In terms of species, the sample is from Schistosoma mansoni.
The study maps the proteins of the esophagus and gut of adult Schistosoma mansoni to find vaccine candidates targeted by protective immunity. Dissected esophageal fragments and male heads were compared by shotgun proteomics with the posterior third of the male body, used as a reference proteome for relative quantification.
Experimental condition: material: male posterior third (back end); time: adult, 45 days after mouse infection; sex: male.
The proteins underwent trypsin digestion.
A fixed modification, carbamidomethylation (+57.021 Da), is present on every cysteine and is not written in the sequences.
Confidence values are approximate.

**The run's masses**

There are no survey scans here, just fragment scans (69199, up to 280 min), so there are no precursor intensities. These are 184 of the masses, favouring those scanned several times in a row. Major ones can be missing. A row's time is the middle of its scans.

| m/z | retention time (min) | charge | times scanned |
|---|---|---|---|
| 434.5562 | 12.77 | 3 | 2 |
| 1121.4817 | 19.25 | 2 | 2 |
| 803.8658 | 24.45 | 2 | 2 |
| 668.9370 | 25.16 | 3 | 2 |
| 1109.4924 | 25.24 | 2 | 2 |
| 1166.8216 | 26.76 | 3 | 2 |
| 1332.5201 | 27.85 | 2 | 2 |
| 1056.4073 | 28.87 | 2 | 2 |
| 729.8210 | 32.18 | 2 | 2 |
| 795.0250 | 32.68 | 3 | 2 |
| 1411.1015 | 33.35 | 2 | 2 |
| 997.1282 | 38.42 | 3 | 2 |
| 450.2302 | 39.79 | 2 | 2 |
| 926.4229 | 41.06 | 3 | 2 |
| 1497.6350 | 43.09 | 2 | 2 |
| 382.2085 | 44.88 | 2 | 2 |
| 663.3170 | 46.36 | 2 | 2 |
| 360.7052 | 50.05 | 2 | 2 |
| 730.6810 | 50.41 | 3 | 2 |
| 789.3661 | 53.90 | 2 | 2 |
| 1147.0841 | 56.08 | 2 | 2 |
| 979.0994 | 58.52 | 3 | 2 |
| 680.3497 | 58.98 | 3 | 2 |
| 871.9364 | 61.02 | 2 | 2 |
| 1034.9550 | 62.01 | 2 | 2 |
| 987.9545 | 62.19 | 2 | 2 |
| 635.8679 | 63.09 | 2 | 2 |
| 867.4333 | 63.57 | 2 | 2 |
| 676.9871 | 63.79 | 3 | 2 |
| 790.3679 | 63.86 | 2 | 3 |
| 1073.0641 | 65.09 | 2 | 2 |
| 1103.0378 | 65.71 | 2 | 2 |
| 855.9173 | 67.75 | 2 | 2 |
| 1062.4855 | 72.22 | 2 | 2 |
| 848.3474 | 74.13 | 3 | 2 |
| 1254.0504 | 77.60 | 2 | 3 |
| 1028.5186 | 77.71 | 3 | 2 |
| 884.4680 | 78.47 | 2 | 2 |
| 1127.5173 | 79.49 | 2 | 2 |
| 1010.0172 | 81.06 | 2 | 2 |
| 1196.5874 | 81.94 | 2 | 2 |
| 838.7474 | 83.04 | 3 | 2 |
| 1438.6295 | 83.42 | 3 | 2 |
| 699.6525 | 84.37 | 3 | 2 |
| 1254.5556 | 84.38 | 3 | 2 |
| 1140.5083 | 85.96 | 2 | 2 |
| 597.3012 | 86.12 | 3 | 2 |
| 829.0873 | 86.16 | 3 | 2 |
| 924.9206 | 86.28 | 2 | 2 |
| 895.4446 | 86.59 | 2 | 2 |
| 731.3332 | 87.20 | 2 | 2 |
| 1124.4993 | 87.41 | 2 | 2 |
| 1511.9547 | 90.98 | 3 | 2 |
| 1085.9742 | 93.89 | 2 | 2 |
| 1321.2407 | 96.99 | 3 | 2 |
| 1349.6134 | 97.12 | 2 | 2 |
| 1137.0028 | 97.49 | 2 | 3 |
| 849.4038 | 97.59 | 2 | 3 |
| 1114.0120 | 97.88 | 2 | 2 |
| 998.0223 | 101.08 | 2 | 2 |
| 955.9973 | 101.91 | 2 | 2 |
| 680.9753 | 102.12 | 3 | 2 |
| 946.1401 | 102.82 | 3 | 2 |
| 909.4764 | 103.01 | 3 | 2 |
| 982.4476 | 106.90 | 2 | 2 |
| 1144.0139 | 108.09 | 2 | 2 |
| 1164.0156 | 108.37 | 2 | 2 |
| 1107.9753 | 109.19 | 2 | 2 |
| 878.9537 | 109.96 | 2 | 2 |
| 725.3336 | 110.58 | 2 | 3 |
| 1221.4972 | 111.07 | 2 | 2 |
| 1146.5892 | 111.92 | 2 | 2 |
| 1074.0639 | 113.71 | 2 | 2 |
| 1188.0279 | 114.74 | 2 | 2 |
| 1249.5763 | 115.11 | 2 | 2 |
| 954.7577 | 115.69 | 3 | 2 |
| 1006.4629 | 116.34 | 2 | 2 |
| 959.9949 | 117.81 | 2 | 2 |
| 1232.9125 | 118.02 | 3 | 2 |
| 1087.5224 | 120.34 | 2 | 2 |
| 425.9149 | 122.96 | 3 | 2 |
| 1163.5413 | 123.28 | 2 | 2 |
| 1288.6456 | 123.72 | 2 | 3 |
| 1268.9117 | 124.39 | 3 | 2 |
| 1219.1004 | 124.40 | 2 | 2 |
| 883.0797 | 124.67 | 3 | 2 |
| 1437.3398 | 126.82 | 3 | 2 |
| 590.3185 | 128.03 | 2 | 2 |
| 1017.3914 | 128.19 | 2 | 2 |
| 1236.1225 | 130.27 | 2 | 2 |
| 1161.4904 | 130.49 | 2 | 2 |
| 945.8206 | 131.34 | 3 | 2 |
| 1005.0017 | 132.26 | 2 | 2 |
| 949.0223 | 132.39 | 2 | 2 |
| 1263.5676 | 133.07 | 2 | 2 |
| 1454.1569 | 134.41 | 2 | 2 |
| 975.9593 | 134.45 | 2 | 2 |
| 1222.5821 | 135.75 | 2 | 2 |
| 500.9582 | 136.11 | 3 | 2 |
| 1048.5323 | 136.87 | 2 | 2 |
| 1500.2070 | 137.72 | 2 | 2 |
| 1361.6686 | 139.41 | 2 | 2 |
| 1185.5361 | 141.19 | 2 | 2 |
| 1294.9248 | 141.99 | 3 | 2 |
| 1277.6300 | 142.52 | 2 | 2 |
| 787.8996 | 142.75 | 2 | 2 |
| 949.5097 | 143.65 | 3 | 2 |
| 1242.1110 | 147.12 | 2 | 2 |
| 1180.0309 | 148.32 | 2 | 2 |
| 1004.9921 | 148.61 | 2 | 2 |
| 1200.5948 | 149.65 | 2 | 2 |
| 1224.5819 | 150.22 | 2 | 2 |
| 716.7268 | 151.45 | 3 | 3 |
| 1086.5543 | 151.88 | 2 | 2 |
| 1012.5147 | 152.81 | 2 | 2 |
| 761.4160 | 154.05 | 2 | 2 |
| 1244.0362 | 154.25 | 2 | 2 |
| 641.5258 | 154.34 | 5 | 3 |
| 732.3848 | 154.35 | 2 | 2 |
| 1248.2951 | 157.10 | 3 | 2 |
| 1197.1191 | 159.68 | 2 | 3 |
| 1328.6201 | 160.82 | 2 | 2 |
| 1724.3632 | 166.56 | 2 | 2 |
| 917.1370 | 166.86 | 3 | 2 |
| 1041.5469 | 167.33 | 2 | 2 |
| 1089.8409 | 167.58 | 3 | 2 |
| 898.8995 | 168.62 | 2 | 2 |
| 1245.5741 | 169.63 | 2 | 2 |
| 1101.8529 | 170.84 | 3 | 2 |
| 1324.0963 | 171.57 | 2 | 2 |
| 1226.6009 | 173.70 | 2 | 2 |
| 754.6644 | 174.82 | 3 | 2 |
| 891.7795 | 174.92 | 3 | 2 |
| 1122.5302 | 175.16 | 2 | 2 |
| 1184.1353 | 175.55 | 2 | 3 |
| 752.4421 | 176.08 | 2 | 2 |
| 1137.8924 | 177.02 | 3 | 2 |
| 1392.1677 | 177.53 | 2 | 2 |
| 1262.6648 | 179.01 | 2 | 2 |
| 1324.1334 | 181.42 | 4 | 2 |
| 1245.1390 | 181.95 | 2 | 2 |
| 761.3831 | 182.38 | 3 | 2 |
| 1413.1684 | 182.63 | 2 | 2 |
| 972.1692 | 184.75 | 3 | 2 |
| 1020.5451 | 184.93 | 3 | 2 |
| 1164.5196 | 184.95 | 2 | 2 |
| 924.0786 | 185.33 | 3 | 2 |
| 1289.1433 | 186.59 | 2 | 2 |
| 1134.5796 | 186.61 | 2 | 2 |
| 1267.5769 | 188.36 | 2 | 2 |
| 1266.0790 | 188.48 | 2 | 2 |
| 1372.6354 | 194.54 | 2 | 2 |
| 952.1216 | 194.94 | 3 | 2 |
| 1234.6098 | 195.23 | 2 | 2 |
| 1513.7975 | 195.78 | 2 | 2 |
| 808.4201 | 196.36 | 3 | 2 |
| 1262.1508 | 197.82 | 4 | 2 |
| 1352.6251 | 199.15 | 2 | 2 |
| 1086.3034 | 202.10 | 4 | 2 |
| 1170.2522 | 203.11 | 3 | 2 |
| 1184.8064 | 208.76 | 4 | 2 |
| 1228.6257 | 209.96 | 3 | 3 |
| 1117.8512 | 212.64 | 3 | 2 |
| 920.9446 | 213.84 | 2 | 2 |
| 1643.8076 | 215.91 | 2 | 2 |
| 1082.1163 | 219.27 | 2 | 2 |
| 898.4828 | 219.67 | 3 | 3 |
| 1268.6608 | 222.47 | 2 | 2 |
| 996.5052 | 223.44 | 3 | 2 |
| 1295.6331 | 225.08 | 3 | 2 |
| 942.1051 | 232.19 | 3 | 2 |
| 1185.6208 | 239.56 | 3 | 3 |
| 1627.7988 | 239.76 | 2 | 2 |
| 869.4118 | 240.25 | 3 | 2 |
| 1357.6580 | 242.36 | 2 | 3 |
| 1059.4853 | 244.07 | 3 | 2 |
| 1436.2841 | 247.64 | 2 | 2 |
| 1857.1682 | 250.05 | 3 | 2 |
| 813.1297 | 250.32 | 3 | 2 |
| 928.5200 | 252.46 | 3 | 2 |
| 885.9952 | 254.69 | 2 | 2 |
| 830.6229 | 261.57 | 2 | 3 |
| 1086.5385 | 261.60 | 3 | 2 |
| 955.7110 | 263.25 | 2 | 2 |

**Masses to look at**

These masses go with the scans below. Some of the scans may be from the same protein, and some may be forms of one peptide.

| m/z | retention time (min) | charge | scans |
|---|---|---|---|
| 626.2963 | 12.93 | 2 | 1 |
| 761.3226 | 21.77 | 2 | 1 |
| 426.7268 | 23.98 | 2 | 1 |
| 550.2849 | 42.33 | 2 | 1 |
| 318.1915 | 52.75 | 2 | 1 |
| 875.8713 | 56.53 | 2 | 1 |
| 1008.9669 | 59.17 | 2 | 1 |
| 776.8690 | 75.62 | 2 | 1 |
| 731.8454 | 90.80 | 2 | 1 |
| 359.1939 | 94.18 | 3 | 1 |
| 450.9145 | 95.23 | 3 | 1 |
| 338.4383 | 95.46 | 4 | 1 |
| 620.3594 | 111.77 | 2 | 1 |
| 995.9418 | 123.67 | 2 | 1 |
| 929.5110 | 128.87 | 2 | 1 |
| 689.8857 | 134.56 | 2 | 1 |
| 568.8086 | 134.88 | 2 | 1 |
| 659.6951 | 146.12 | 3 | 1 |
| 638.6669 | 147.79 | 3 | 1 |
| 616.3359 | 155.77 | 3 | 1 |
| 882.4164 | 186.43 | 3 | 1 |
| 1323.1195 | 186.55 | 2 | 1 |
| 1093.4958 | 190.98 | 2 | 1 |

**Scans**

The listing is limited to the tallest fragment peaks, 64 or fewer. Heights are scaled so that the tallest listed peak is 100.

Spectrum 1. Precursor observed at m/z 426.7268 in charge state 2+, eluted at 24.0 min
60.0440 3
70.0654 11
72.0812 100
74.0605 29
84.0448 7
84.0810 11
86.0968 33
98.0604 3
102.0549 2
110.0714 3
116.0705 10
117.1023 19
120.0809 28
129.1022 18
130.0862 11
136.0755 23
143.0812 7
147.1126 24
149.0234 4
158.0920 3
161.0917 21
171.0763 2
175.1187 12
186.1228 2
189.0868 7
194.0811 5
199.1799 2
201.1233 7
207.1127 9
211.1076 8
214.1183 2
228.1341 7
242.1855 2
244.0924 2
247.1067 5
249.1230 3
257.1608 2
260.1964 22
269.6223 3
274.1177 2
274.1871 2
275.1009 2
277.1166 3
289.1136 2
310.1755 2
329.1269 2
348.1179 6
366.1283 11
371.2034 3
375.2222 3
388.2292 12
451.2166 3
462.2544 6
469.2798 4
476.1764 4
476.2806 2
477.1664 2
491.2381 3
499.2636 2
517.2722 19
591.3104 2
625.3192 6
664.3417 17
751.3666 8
Assignments: immonium S = 60.04, immonium V = 72.08, immonium Q-NH3 = 84.04, immonium K-NH3 = 84.08, immonium L/I = 86.10, y1-H2O+ = 129.10, y1-NH3+ = 130.09, immonium Y = 136.08, y1+ = 147.11, b2-NH3+ = 211.11, b2+ = 228.13, y2-H2O+ = 242.19, y2+ = 260.20, internal YSD-H2O = 348.12, internal YSD = 366.13, y3+ = 375.22, y4+ = 462.25, y5+ = 625.32
Leading candidate: VQYSDIK
Match probability: 0.99
From: a variant or close relative of Ferritin-2 heavy chain (SCM-2, P25320)

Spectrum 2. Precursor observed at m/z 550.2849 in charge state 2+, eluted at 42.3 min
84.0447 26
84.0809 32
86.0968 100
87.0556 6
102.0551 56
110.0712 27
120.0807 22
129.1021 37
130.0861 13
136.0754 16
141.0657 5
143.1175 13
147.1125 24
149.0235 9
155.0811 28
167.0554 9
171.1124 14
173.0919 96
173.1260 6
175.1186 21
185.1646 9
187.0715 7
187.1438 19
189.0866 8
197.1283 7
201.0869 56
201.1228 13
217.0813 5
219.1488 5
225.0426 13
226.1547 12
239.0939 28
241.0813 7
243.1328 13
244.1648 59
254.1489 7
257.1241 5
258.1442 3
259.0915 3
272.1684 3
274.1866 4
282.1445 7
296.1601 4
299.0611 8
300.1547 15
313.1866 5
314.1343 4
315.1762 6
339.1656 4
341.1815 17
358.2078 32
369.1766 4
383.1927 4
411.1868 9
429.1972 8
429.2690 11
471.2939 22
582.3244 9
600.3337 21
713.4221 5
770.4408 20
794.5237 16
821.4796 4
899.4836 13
Assignments: immonium E-H2O = 84.04, immonium K-NH3 = 84.08, immonium L/I = 86.10, immonium N = 87.06, immonium E = 102.06, y1-H2O+ = 129.10, y1-NH3+ = 130.09, internal GL-CO = 143.12, y1+ = 147.11, internal GL = 171.11, a2+ = 173.09, internal EG = 187.07, b2+ = 201.09, y2-H2O+ = 226.15, internal EE-H2O = 241.08, internal LE = 243.13, y2+ = 244.16, internal EE = 259.09, internal EGL-H2O = 282.14, internal EGL = 300.15, y3-NH3+ = 341.18, y3+ = 358.21, internal EEGL = 429.20, y4+ = 471.29, y5-H2O+ = 582.32, y5+ = 600.33, y6+ = 713.42, y7+ = 770.44, y8+ = 899.48
Leading candidate: AEEGLEINPK
Match probability: 0.99
From: Low-density lipoprotein receptor (Ldl) (A0A3Q0KD55)

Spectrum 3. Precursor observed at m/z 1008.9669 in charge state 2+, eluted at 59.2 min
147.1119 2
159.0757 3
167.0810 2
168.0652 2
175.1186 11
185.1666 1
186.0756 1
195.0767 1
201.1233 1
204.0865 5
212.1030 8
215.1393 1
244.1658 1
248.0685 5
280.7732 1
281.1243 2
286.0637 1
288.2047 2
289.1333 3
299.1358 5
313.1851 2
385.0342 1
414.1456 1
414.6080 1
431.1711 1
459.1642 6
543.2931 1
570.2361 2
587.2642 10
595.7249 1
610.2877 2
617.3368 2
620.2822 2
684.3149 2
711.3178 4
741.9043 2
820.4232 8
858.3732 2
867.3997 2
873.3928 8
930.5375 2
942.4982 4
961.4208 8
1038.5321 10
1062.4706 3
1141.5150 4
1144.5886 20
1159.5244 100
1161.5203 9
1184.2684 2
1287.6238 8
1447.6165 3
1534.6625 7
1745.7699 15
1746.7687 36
Assignments: b2+ = 159.08, y1+ = 175.12, internal PN = 212.10, a3+ = 244.17, internal SC = 248.07, internal PNS-H2O = 281.12, internal CK = 289.13, internal PNS = 299.14, internal PNSC = 459.16, internal PNSCK = 587.26, internal PNSCKP = 684.31, y6+ = 711.32, y15++ = 873.39, y8+ = 961.42, y9+ = 1062.47, y10-H2O+ = 1141.52, y10+ = 1159.52, y11+ = 1287.62, y13+ = 1534.66, y15+ = 1745.77
Leading candidate: SAIPNSCKPTSYGYGCVR
Match probability: 0.99
From: Tetraspanin (A0A3Q0KUF7)

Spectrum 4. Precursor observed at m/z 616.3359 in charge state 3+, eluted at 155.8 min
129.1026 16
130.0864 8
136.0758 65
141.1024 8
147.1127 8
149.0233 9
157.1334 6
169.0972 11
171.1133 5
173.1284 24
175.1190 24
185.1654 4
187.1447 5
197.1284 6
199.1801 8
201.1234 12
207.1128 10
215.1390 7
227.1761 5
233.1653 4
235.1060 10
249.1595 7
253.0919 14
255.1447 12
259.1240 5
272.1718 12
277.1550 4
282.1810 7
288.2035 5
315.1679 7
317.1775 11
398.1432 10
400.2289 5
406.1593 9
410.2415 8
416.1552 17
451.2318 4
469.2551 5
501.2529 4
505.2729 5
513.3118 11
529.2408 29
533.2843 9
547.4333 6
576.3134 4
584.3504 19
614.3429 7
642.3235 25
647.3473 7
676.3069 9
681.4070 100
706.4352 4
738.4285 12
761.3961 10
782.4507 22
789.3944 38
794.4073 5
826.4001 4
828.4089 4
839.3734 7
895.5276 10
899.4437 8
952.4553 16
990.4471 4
Assignments: immonium Y = 136.08, internal PA-CO = 141.10, internal PA = 169.10, y1+ = 175.12, internal IT-CO = 187.14, internal IT-H2O = 197.13, internal LI-CO = 199.18, internal IT = 215.14, internal LI = 227.18, internal YL-CO = 249.16, b2+ = 253.09, y2-NH3+ = 255.14, y2+ = 272.17, internal YL = 277.16, internal PAI = 282.18, b3-H2O+ = 398.14, y3+ = 400.23, internal PAIQ = 410.24, b3+ = 416.16, y4+ = 513.31, b4+ = 529.24, y5+ = 584.35, b5+ = 642.32, y6+ = 681.41, a6+ = 761.40, y7+ = 782.45, b6+ = 789.39, y8+ = 895.53, b7+ = 952.46
Leading candidate: HDYLIFYITPAIQPR
Match probability: 0.99
From: 26S proteasome non-ATPase regulatory subunit 2 (A0A3Q0KB89)

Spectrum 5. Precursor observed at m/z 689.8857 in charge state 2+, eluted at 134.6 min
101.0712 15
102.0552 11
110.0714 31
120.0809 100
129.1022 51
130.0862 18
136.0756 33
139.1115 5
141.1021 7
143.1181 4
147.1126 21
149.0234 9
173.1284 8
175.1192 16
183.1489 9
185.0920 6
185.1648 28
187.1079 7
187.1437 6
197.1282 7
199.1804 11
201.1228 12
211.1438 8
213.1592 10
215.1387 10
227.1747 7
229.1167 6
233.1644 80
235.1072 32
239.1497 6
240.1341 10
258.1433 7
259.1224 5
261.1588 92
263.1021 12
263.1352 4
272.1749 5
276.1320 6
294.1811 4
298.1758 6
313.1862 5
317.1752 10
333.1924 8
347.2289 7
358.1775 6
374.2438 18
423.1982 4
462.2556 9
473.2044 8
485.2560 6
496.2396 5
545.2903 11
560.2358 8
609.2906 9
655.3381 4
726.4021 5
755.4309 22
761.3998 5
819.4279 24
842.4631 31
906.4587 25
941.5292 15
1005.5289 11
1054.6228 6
Assignments: immonium F = 120.08, y1-H2O+ = 129.10, y1-NH3+ = 130.09, y1+ = 147.11, internal SI-CO = 173.13, internal PI-CO = 183.15, internal SP = 185.09, internal LV-CO = 185.16, internal VS = 187.11, internal SI = 201.12, internal PI = 211.14, internal LV = 213.16, a2+ = 233.16, b2+ = 261.16, internal SPI = 298.18, y3+ = 347.23, internal PIM(ox) = 358.18, b3+ = 374.24, y4+ = 462.26, internal PIM(ox)D = 473.20, y5-CH4SO+ = 545.29, internal PIM(ox)DS = 560.24, y5+ = 609.29, y7-CH4SO+ = 755.43, y7+ = 819.43, y8-CH4SO+ = 842.46, y8+ = 906.46, y9-CH4SO+ = 941.53, y9+ = 1005.53
Leading candidate: LFLVSPIM(ox)DSIK
Match probability: 0.99
From: Saposin B-type domain-containing protein (A0A3Q0KTV5)

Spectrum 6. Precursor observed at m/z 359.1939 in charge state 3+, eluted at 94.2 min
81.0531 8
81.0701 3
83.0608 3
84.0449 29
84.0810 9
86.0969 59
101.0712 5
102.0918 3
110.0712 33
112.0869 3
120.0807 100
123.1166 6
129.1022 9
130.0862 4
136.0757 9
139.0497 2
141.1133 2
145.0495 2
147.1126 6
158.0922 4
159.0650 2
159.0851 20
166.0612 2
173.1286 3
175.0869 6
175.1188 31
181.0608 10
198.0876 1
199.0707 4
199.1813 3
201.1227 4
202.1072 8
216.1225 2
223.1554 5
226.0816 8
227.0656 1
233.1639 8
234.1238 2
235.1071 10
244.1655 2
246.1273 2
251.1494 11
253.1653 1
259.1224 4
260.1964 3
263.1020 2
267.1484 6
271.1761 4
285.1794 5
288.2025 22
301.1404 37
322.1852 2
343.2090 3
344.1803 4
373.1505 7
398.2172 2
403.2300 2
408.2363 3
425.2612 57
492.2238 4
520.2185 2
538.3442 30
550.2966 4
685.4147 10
Assignments: immonium Q-NH3 = 84.04, immonium L/I = 86.10, a1+ = 101.07, immonium H = 110.07, immonium R-NH3 = 112.09, immonium F = 120.08, y1-NH3+ = 158.09, y1+ = 175.12, internal LH-CO = 223.16, b2-H2O+ = 226.08, b2-NH3+ = 227.07, internal DF-CO = 235.11, internal LH = 251.15, internal DF = 263.10, y2-NH3+ = 271.18, y2+ = 288.20, y5++ = 343.21, b3-H2O+ = 373.15, internal FLH = 398.22, y3-NH3+ = 408.24, y3+ = 425.26, b4-H2O+ = 520.22, y4+ = 538.34, y5+ = 685.41
Leading candidate: QDFFLHLR
Match probability: 0.99
From: NADH-ubiquinone oxidoreductase MWFE subunit (A0A3Q0KTR6)

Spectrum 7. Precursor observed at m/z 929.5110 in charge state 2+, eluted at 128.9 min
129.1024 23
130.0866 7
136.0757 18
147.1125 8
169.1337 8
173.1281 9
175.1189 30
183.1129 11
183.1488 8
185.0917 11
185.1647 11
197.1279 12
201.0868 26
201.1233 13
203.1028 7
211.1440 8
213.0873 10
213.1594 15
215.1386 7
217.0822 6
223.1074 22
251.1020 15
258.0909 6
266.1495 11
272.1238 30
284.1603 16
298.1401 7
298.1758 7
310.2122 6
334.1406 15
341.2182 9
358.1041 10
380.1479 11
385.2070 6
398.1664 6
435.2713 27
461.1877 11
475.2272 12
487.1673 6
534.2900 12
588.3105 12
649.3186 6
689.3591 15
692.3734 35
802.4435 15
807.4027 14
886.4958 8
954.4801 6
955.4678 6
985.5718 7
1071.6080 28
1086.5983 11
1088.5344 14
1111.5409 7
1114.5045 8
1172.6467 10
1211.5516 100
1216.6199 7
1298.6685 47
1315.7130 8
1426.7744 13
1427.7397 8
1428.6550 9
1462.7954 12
Assignments: y1-H2O+ = 129.10, y1-NH3+ = 130.09, y1+ = 147.11, b2+ = 201.09, y2-NH3+ = 201.12, b3+ = 272.12, b4+ = 385.21, y5+ = 534.29, y6+ = 649.32, y10+ = 1071.61, y11+ = 1172.65
Leading candidate: AEAISTLTPVILDTNTAK
Match probability: 0.90
From: 26S proteasome non-ATPase regulatory subunit 2 (A0A3Q0KB89)
Probable second peptide in the scan: VTTESEPCFDAADFIR (2+), giving y1+ = 175.12, y3+ = 435.27, y6+ = 692.37, y7+ = 807.40, y9+ = 1114.50, y10+ = 1211.55

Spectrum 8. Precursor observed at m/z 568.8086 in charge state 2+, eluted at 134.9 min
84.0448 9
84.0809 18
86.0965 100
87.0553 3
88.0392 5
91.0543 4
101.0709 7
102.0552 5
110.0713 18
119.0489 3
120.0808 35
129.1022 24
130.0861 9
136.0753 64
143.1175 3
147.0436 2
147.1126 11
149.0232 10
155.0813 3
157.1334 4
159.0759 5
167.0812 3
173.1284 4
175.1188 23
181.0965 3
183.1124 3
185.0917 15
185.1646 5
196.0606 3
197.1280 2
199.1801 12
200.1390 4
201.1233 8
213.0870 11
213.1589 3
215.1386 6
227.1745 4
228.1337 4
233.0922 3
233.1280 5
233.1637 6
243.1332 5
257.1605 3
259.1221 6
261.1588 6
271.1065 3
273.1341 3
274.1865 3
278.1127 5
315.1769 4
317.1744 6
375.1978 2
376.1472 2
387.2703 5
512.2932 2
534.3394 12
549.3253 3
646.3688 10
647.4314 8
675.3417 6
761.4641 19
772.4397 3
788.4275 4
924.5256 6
Assignments: immonium L/I = 86.10, immonium N = 87.06, a1+ = 88.04, immonium F = 120.08, immonium Y = 136.08, y1+ = 175.12, a2+ = 185.09, internal LV-CO = 185.16, internal NL-CO = 200.14, b2+ = 213.09, internal LV = 213.16, internal NL = 228.13, internal LF-CO = 233.16, y2-NH3+ = 257.16, internal LF = 261.16, y2+ = 274.19, internal YN = 278.11, b3+ = 376.15, y3+ = 387.27, y4+ = 534.34, y6+ = 761.46, y7+ = 924.53
Leading candidate: DPYNLFLVR
Match probability: 0.99
From: 26S proteasome non-ATPase regulatory subunit 2 (A0A3Q0KB89)

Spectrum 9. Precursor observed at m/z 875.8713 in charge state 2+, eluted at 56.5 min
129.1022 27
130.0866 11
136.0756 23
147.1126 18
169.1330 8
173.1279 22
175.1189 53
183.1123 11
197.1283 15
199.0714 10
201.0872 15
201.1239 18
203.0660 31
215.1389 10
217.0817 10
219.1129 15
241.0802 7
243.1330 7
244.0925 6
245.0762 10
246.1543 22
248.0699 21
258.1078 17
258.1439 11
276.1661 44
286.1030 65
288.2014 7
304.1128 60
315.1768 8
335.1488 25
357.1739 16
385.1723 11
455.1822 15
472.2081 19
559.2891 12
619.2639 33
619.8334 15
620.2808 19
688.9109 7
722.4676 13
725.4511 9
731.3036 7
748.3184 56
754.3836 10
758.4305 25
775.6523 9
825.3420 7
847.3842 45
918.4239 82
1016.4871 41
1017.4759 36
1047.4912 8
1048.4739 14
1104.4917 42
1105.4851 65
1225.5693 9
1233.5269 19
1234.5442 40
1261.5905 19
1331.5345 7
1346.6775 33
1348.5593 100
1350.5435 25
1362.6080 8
Assignments: internal TV-CO = 173.13, y1+ = 175.12, internal TV-H2O = 183.11, internal DT-H2O = 199.07, internal EA = 201.09, internal TV = 201.12, b2+ = 203.07, internal DT = 217.08, internal DE = 245.08, internal GEA = 258.11, b3-H2O+ = 286.10, b3+ = 304.11, y2+ = 335.15, internal GEAV = 357.17, b4-H2O+ = 385.17, y3-NH3+ = 455.18, y3+ = 472.21, y5+ = 748.32, y6+ = 847.38, y7+ = 918.42, y9+ = 1104.49, y10+ = 1233.53, y11-NH3+ = 1331.53, y11+ = 1348.56
Leading candidate: SDTVDEGEAVEFHCR
Match probability: 0.99
From: Low-density lipoprotein receptor (Ldl) (A0A3Q0KD55)

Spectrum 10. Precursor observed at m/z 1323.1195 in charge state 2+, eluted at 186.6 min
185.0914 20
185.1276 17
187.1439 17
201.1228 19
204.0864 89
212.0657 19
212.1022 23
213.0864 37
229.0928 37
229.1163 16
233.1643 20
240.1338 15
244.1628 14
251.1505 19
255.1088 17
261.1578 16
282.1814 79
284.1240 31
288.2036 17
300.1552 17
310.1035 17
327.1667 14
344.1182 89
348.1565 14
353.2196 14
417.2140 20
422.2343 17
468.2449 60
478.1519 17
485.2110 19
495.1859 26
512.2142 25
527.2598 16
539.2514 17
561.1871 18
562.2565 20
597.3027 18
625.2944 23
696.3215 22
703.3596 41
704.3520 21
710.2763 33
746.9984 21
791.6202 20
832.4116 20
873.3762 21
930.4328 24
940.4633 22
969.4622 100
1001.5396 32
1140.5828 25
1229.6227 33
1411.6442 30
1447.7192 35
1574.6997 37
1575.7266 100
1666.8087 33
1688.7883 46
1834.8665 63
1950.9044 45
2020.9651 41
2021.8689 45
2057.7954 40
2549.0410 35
Assignments: b2-NH3+ = 212.07, b2+ = 229.09, internal PAL = 282.18, internal DPA = 284.12, internal LAD = 300.16, b3+ = 344.12, internal PALA = 353.22, internal PALAD = 468.24, b5-NH3+ = 495.19, b5+ = 512.21, internal EFLH = 527.26, a6+ = 597.30, b6+ = 625.29, b7+ = 696.32, y6+ = 703.36, y7+ = 832.41, y8+ = 969.46, y10+ = 1229.62, y15+ = 1834.87, y17+ = 2020.97
Leading candidate: NNDPALADFIESEFLHEQEDAIK
Match probability: 0.90
From: Ferritin-2 heavy chain (SCM-2, P25320)

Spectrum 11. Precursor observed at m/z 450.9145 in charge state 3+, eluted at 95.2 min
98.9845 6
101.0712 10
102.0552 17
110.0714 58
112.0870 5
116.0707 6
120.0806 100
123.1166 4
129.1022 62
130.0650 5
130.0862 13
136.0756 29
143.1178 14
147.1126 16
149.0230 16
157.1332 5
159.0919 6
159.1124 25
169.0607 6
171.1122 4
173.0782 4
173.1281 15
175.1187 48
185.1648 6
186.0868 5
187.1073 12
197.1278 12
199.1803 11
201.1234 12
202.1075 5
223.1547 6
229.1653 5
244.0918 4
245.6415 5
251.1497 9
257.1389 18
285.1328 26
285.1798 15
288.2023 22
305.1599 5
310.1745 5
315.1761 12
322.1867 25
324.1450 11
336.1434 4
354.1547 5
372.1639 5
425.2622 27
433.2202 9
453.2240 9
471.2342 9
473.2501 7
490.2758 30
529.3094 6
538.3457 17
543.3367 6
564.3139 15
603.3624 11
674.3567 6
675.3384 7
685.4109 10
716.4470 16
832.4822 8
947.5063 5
Against scan 6, the neutral mass is about 275.16 Da heavier. The peaks in common include scan 6's y1+, y2+, y3+, y4+ and y5+.
Assignments: immonium Q = 101.07, immonium H = 110.07, immonium R-NH3 = 112.09, immonium F = 120.08, y1+ = 175.12, y2+ = 288.20, y3+ = 425.26, y4+ = 538.35, y5+ = 685.41, y6+ = 832.48, y7+ = 947.51
Leading candidate: FKQDFFLHLR
Match probability: 0.99
From: NADH-ubiquinone oxidoreductase MWFE subunit (A0A3Q0KTR6)

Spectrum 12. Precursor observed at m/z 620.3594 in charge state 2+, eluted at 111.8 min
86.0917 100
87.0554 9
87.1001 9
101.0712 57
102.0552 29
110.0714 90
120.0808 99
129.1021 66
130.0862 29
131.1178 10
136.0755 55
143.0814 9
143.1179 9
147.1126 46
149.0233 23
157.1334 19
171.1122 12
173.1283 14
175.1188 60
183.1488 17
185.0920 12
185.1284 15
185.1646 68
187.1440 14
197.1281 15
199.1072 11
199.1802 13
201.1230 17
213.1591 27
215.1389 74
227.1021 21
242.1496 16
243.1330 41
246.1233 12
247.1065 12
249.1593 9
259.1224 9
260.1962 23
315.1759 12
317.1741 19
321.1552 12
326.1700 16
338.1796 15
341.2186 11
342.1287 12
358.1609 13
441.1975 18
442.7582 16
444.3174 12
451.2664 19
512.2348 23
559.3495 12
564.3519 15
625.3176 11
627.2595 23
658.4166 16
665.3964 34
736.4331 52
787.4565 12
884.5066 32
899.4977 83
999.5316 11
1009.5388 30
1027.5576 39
Assignments: immonium Q = 101.07, immonium Y = 136.08, y1+ = 175.12, a2+ = 185.16, b2+ = 213.16, y2-NH3+ = 321.16, y2+ = 338.18, b3+ = 341.22, y3+ = 451.27, y4+ = 564.35, y5+ = 665.40, y6+ = 736.43, y7+ = 899.50, y8-H2O+ = 1009.54, y8+ = 1027.56
Leading candidate: VLQYATILYR
Match probability: 0.99
From: 26S proteasome non-ATPase regulatory subunit 2 (A0A3Q0KB89)
Probable second peptide in the scan: LEDPEVDAILK (2+), giving y1+ = 147.11, b2+ = 243.13, y2+ = 260.20, b3+ = 358.16, y4+ = 444.32, y6+ = 658.42, y7+ = 787.46, y8+ = 884.51, y9+ = 999.53

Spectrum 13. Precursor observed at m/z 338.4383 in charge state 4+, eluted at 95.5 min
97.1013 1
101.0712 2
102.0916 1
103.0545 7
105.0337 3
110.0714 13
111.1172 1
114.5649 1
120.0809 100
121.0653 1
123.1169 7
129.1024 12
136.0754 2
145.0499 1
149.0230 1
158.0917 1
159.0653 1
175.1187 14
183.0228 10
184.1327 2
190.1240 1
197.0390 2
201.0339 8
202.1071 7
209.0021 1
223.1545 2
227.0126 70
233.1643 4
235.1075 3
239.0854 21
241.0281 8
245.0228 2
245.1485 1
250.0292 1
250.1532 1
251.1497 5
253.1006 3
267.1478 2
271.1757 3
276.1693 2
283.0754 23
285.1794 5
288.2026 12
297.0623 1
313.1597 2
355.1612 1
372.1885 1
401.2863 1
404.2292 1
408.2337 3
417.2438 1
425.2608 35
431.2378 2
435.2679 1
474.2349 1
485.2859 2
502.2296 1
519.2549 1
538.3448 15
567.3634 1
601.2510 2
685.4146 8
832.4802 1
Same neutral mass as scan 11, at another charge and at about the same time. The peaks in common include scan 11's y1+, y2+, y3+, y4+, y5+ and y6+.
Assignments: immonium Q = 101.07, immonium H = 110.07, immonium F = 120.08, y1-NH3+ = 158.09, y1+ = 175.12, internal LH-CO = 223.15, internal LH = 251.15, y2-NH3+ = 271.18, b2+ = 276.17, y2+ = 288.20, internal KQD = 372.19, b3+ = 404.23, y3-NH3+ = 408.23, y3+ = 425.26, b4-NH3+ = 502.23, b4+ = 519.25, y4+ = 538.34, y5+ = 685.41, y6+ = 832.48
Leading candidate: FKQDFFLHLR
Match probability: 0.99
From: NADH-ubiquinone oxidoreductase MWFE subunit (A0A3Q0KTR6)

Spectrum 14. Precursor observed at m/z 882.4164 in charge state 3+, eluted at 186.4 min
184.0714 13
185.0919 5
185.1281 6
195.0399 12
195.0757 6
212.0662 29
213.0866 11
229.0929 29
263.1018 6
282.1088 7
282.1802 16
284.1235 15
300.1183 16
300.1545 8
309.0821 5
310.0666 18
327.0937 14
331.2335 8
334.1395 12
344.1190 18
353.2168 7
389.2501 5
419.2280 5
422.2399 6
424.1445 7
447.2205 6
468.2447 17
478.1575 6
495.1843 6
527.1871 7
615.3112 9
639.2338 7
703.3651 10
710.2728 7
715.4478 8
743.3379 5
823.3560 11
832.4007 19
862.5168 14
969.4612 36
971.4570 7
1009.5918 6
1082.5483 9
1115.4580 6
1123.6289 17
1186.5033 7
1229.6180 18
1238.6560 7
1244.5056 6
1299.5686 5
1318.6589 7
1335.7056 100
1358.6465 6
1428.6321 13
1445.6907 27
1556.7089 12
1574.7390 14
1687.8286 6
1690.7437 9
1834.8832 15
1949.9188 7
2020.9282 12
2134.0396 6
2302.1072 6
Same neutral mass as scan 10, at another charge and at about the same time. Recurring here: that scan's b2+, b3+, y6+, y7+, y8+, y10+, y15+ and y17+.
Assignments: internal DP-CO = 185.09, internal AL = 185.13, b2-NH3+ = 212.07, internal DP = 213.09, b2+ = 229.09, internal DF = 263.10, internal PAL = 282.18, internal DPA = 284.12, internal LAD = 300.15, b3-NH3+ = 327.09, y3+ = 331.23, internal ADF = 334.14, b3+ = 344.12, internal PALA = 353.22, b4-NH3+ = 424.14, internal LADF = 447.22, internal PALAD = 468.24, b5-NH3+ = 495.18, y10++ = 615.31, y6+ = 703.37, y7+ = 832.40, y8+ = 969.46, y9+ = 1082.55, y10+ = 1229.62, y11+ = 1358.65, y12+ = 1445.69, y13-H2O+ = 1556.71, y13+ = 1574.74, y14+ = 1687.83, y15+ = 1834.88, y16+ = 1949.92, y17+ = 2020.93, y18+ = 2134.04, y20+ = 2302.11
Leading candidate: NNDPALADFIESEFLHEQEDAIK
Match probability: 0.99
From: Ferritin-2 heavy chain (SCM-2, P25320)

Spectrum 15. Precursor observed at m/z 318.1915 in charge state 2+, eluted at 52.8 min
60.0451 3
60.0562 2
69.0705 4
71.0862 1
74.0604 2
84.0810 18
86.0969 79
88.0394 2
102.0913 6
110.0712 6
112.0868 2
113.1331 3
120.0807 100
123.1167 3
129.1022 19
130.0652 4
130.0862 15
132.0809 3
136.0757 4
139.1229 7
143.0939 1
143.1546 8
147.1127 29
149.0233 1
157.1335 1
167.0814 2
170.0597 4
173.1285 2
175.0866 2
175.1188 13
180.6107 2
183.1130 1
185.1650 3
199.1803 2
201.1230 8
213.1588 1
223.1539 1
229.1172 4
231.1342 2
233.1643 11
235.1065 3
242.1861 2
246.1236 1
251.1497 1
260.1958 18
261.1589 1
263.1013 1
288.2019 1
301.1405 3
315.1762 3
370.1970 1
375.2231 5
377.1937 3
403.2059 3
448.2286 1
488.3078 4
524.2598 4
Assignments: none
Leading candidate: none found

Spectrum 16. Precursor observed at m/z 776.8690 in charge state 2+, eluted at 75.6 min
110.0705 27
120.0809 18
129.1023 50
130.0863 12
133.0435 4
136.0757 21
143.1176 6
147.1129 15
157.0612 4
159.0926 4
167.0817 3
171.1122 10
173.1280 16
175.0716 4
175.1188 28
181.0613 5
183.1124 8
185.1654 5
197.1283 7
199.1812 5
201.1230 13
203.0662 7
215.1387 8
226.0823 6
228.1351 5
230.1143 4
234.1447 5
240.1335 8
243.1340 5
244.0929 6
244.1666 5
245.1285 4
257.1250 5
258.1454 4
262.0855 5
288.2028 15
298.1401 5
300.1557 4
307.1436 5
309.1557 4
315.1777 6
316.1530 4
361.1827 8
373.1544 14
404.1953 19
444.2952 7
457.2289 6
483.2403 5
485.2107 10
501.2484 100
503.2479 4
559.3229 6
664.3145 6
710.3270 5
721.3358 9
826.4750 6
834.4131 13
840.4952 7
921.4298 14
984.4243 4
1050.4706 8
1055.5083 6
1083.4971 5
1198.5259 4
Assignments: y1-H2O+ = 129.10, y1-NH3+ = 130.09, immonium C(cam) = 133.04, immonium Y = 136.08, y1+ = 147.11, a2+ = 175.07, b2+ = 203.07, internal SAA = 230.11, b3-H2O+ = 298.14, y2+ = 307.14, b3+ = 316.15, y3+ = 404.20, y4-H2O+ = 483.24, y4+ = 501.25, y5+ = 664.31, y6+ = 721.34, y7+ = 834.41
Leading candidate: SDLSSSAALGYPPCK
Match probability: 0.99
From: Putative transmembrane 4 superfamily member (G4VFD9)

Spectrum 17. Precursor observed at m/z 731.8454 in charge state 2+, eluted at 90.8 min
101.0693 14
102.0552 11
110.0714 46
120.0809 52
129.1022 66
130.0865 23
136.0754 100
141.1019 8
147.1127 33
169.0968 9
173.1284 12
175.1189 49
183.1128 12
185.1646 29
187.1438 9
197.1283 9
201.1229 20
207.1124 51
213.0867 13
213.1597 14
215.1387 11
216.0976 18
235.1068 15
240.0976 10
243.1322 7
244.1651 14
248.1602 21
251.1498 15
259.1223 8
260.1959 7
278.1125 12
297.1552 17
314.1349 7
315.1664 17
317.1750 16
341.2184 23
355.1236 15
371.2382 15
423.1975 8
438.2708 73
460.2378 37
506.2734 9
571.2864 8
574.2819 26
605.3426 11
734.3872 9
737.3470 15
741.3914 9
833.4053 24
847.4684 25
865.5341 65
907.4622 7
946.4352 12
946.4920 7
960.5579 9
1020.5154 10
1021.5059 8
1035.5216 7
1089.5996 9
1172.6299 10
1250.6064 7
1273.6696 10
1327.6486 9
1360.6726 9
Assignments: immonium F = 120.08, y1-H2O+ = 129.10, y1-NH3+ = 130.09, immonium Y = 136.08, y1+ = 147.11, a2+ = 207.11, b2+ = 235.11, y2+ = 248.16, internal PDT = 314.13, y4+ = 460.24, y5+ = 574.28, y6+ = 737.35, y7-NH3+ = 833.41
Leading candidate: SFYNTIYNPDTK
Match probability: 0.99
From: 26S proteasome non-ATPase regulatory subunit 2 (A0A3Q0KB89)

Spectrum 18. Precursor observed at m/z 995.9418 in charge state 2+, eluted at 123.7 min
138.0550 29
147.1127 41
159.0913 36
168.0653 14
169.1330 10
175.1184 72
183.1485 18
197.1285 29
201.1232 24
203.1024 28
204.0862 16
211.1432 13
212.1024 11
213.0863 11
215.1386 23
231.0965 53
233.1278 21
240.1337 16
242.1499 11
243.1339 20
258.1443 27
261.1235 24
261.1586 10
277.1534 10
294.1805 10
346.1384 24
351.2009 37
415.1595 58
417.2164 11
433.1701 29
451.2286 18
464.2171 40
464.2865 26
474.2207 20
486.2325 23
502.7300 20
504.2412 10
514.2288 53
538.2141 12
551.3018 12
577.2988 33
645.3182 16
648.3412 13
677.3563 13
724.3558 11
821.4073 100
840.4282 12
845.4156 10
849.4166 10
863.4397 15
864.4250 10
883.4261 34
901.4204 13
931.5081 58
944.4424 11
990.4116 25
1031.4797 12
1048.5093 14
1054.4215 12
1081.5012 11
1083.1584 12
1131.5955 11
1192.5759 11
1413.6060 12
Assignments: y1+ = 147.11, a2+ = 203.10, b2-H2O+ = 213.09, b2+ = 231.10, internal ALG = 242.15, y2-H2O+ = 258.14, y4+ = 464.22, y5+ = 577.30, y6+ = 648.34, y8-H2O+ = 845.42, y8+ = 863.44, y10+ = 1081.50, b13+ = 1413.61
Leading candidate: TEFSSLEDAM(ox)NTALGMEK at M+1
Match probability: 0.90
From: Ferritin-2 heavy chain (SCM-2, P25320)

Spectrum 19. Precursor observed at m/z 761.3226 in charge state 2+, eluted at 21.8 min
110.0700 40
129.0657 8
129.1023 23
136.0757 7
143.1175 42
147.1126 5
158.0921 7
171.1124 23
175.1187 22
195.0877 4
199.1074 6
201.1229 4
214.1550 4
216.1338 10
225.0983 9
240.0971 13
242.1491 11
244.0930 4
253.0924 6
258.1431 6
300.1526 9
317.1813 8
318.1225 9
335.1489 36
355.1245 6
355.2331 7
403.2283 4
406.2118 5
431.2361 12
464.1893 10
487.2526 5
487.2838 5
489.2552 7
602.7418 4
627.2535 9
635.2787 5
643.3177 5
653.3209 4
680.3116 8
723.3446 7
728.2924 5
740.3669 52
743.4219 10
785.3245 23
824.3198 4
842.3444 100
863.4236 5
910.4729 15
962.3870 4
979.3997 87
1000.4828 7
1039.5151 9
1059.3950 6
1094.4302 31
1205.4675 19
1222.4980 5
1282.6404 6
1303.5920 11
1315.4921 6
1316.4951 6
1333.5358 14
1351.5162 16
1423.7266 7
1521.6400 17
Assignments: immonium H = 110.07, immonium Y = 136.08, a2+ = 143.12, y1-NH3+ = 158.09, b2+ = 171.11, y1+ = 175.12, internal HG = 195.09, internal DH-CO = 225.10, internal QD = 244.09, internal DH = 253.09, b3+ = 300.15, y2-NH3+ = 318.12, y2+ = 335.15, y3+ = 464.19, y10-H2O++ = 602.74, y4+ = 627.25, y5+ = 728.29, y6+ = 785.32, y7-H2O+ = 824.32, y7+ = 842.34, y8-NH3+ = 962.39, y8+ = 979.40, y9+ = 1094.43, y10-NH3+ = 1205.47, y10+ = 1222.50, y11-H2O+ = 1333.54, y11+ = 1351.52, parent+ = 1521.64
Leading candidate: GIEQDHGGTYECR
Match probability: 0.99
From: Low-density lipoprotein receptor (Ldl) (A0A3Q0KD55)

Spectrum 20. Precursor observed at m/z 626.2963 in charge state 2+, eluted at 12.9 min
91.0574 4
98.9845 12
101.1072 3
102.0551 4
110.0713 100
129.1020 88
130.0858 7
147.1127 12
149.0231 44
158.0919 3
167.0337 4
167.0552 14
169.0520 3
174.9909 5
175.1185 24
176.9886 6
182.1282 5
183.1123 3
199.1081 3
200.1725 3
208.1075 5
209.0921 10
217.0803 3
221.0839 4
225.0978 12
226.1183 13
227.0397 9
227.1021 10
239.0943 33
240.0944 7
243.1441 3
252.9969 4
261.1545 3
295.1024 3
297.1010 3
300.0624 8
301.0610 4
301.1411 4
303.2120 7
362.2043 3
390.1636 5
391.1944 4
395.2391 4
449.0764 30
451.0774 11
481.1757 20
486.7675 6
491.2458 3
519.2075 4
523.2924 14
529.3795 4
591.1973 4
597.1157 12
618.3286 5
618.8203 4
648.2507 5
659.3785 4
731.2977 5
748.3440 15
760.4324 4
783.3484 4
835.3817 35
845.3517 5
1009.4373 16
Assignments: a1+ = 101.11, immonium E = 102.06, y1-H2O+ = 129.10, y1-NH3+ = 130.09, y1+ = 147.11, b2-NH3+ = 226.12, b2+ = 243.14, y2+ = 261.15, y3+ = 362.20, y4+ = 491.25, y6+ = 783.35, y8+ = 1009.44
Leading candidate: KNPEYEETNK
Match probability: 0.90
From: 26S proteasome non-ATPase regulatory subunit 2 (A0A3Q0KB89)

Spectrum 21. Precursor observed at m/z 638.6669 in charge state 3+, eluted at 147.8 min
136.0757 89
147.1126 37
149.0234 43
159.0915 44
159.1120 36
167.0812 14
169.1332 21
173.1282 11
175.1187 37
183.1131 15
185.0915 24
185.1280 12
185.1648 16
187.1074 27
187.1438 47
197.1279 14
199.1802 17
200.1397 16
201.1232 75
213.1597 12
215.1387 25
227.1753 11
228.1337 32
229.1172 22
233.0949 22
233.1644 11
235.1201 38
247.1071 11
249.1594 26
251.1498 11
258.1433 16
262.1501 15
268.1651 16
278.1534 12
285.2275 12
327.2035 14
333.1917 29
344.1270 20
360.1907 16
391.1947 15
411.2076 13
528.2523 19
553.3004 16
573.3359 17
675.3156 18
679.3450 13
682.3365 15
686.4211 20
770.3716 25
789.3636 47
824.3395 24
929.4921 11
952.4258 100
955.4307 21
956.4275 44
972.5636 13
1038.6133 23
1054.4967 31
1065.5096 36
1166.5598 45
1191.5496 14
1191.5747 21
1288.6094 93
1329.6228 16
Assignments: immonium Y = 136.08, y1+ = 147.11, immonium W = 159.09, a2+ = 159.11, b2+ = 187.11, b3-H2O+ = 268.17, internal VIN = 327.20, y2+ = 333.19, y4+ = 682.34, y7+ = 955.43, y8+ = 1054.50, y9+ = 1191.55, y10+ = 1288.61
Leading candidate: VSVINLPHVSGEWYWK
Match probability: 0.99
From: Lysosome-associated membrane glycoprotein 2 (A0A5K4FCE2)

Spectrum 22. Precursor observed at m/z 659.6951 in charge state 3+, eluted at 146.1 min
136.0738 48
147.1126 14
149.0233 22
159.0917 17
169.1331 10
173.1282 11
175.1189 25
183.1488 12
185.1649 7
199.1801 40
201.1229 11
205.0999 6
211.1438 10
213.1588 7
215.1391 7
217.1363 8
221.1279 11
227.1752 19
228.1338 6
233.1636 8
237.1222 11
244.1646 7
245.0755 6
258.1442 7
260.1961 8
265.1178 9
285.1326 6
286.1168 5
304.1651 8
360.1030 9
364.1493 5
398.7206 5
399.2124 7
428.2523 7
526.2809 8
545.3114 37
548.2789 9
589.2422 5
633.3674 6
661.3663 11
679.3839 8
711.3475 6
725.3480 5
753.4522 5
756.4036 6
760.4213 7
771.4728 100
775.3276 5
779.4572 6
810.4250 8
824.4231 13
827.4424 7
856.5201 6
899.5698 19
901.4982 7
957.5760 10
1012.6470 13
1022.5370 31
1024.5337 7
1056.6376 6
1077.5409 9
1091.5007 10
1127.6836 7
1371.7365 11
Assignments: y1+ = 175.12, a2+ = 199.18, b2+ = 227.18, internal DED = 360.10, internal TFD = 364.15, y7-H2O+ = 753.45, y7+ = 771.47, y14++ = 810.43, y8+ = 899.57, y9+ = 1012.65, y10+ = 1127.68, y12+ = 1371.74
Leading candidate: LLMTFDEDLKPSLVTVR
Match probability: 0.99
From: 26S proteasome non-ATPase regulatory subunit 2 (A0A3Q0KB89)

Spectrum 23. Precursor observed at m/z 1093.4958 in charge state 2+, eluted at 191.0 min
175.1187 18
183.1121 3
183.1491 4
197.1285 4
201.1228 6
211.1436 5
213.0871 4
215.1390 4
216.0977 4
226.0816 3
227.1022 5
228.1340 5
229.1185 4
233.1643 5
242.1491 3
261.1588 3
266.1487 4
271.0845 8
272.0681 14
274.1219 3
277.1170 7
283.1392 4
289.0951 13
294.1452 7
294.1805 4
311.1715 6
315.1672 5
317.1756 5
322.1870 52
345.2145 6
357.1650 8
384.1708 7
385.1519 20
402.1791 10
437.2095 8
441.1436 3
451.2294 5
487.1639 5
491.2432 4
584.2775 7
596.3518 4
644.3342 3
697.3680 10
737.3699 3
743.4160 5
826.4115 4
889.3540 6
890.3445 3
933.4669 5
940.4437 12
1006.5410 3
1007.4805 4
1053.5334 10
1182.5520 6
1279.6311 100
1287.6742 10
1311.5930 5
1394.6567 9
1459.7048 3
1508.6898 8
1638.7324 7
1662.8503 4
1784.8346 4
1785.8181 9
Assignments: y1+ = 175.12, internal DP = 213.09, internal PE = 227.10, internal IN = 228.13, internal LF-CO = 233.16, internal LF = 261.16, b2-H2O+ = 271.08, b2-NH3+ = 272.07, internal CL = 274.12, internal FE = 277.12, b2+ = 289.10, y2+ = 322.19, b3-H2O+ = 384.17, b3-NH3+ = 385.15, b3+ = 402.18, y3+ = 437.21, y4+ = 584.28, y5+ = 697.37, y6+ = 826.41, b7-H2O+ = 889.35, b7-NH3+ = 890.34, y7+ = 940.44, y8+ = 1053.53, y10+ = 1279.63, y11+ = 1394.66, y12+ = 1508.69, y14+ = 1784.83
Leading candidate: QCLFENDPEINELFDFR
Match probability: 0.99
From: Low-density lipoprotein receptor (Ldl) (A0A3Q0KD55)

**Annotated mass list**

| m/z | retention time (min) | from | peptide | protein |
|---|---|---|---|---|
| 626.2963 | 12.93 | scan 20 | KNPEYEETNK | 26S proteasome non-ATPase regulatory subunit 2 (A0A3Q0KB89) |
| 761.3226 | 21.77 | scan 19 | GIEQDHGGTYECR | Low-density lipoprotein receptor (Ldl) (A0A3Q0KD55) |
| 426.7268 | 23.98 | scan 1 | VQYSDIK | a variant or close relative of SCM-2 |
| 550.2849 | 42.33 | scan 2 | AEEGLEINPK | Low-density lipoprotein receptor (Ldl) (A0A3Q0KD55) |
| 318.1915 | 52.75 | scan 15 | unknown | - |
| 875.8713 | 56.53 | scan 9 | SDTVDEGEAVEFHCR | Low-density lipoprotein receptor (Ldl) (A0A3Q0KD55) |
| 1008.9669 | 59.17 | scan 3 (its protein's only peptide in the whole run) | SAIPNSCKPTSYGYGCVR | Tetraspanin (A0A3Q0KUF7) (rests on one peptide) |
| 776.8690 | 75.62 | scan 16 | SDLSSSAALGYPPCK | Putative transmembrane 4 superfamily member (G4VFD9) |
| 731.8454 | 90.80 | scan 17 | SFYNTIYNPDTK | 26S proteasome non-ATPase regulatory subunit 2 (A0A3Q0KB89) |
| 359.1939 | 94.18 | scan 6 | QDFFLHLR | NADH-ubiquinone oxidoreductase MWFE subunit (A0A3Q0KTR6) |
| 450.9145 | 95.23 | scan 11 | FKQDFFLHLR | NADH-ubiquinone oxidoreductase MWFE subunit (A0A3Q0KTR6) |
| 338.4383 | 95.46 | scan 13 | FKQDFFLHLR | NADH-ubiquinone oxidoreductase MWFE subunit (A0A3Q0KTR6) |
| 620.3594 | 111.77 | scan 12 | VLQYATILYR | 26S proteasome non-ATPase regulatory subunit 2 (A0A3Q0KB89) |
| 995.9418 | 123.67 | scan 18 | TEFSSLEDAM(ox)NTALGMEK at M+1 | SCM-2 |
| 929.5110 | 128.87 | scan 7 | AEAISTLTPVILDTNTAK | 26S proteasome non-ATPase regulatory subunit 2 (A0A3Q0KB89) |
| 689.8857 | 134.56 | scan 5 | LFLVSPIM(ox)DSIK | Saposin B-type domain-containing protein (A0A3Q0KTV5) |
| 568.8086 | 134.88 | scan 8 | DPYNLFLVR | 26S proteasome non-ATPase regulatory subunit 2 (A0A3Q0KB89) |
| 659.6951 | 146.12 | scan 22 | LLMTFDEDLKPSLVTVR | 26S proteasome non-ATPase regulatory subunit 2 (A0A3Q0KB89) |
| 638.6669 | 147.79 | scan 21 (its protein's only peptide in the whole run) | VSVINLPHVSGEWYWK | Lysosome-associated membrane glycoprotein 2 (A0A5K4FCE2) (rests on one peptide) |
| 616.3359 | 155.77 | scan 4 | HDYLIFYITPAIQPR | 26S proteasome non-ATPase regulatory subunit 2 (A0A3Q0KB89) |
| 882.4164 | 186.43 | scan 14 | NNDPALADFIESEFLHEQEDAIK | SCM-2 |
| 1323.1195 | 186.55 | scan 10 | NNDPALADFIESEFLHEQEDAIK | SCM-2 |
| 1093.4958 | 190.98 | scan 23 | QCLFENDPEINELFDFR | Low-density lipoprotein receptor (Ldl) (A0A3Q0KD55) |

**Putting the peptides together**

- Scans 1, 10, 14 and 18: 3 peptides of Ferritin-2 heavy chain (SCM-2, P25320) or of its close relatives.
- Scans 2, 9, 19 and 23: 4 peptides of Low-density lipoprotein receptor (Ldl) (A0A3Q0KD55). These scans cover residues 270-286, 506-518 and 532-556 of its 964 residues.
- Scans 4, 7, 8, 12, 17, 20 and 22: 7 peptides of 26S proteasome non-ATPase regulatory subunit 2 (A0A3Q0KB89). These scans cover residues 89-100, 244-253, 501-518, 838-846, 897-928 and 986-995 of its 995 residues.
- Scans 6, 11 and 13: 2 peptides of NADH-ubiquinone oxidoreductase MWFE subunit (A0A3Q0KTR6). These scans cover residues 42-51 of its 70 residues.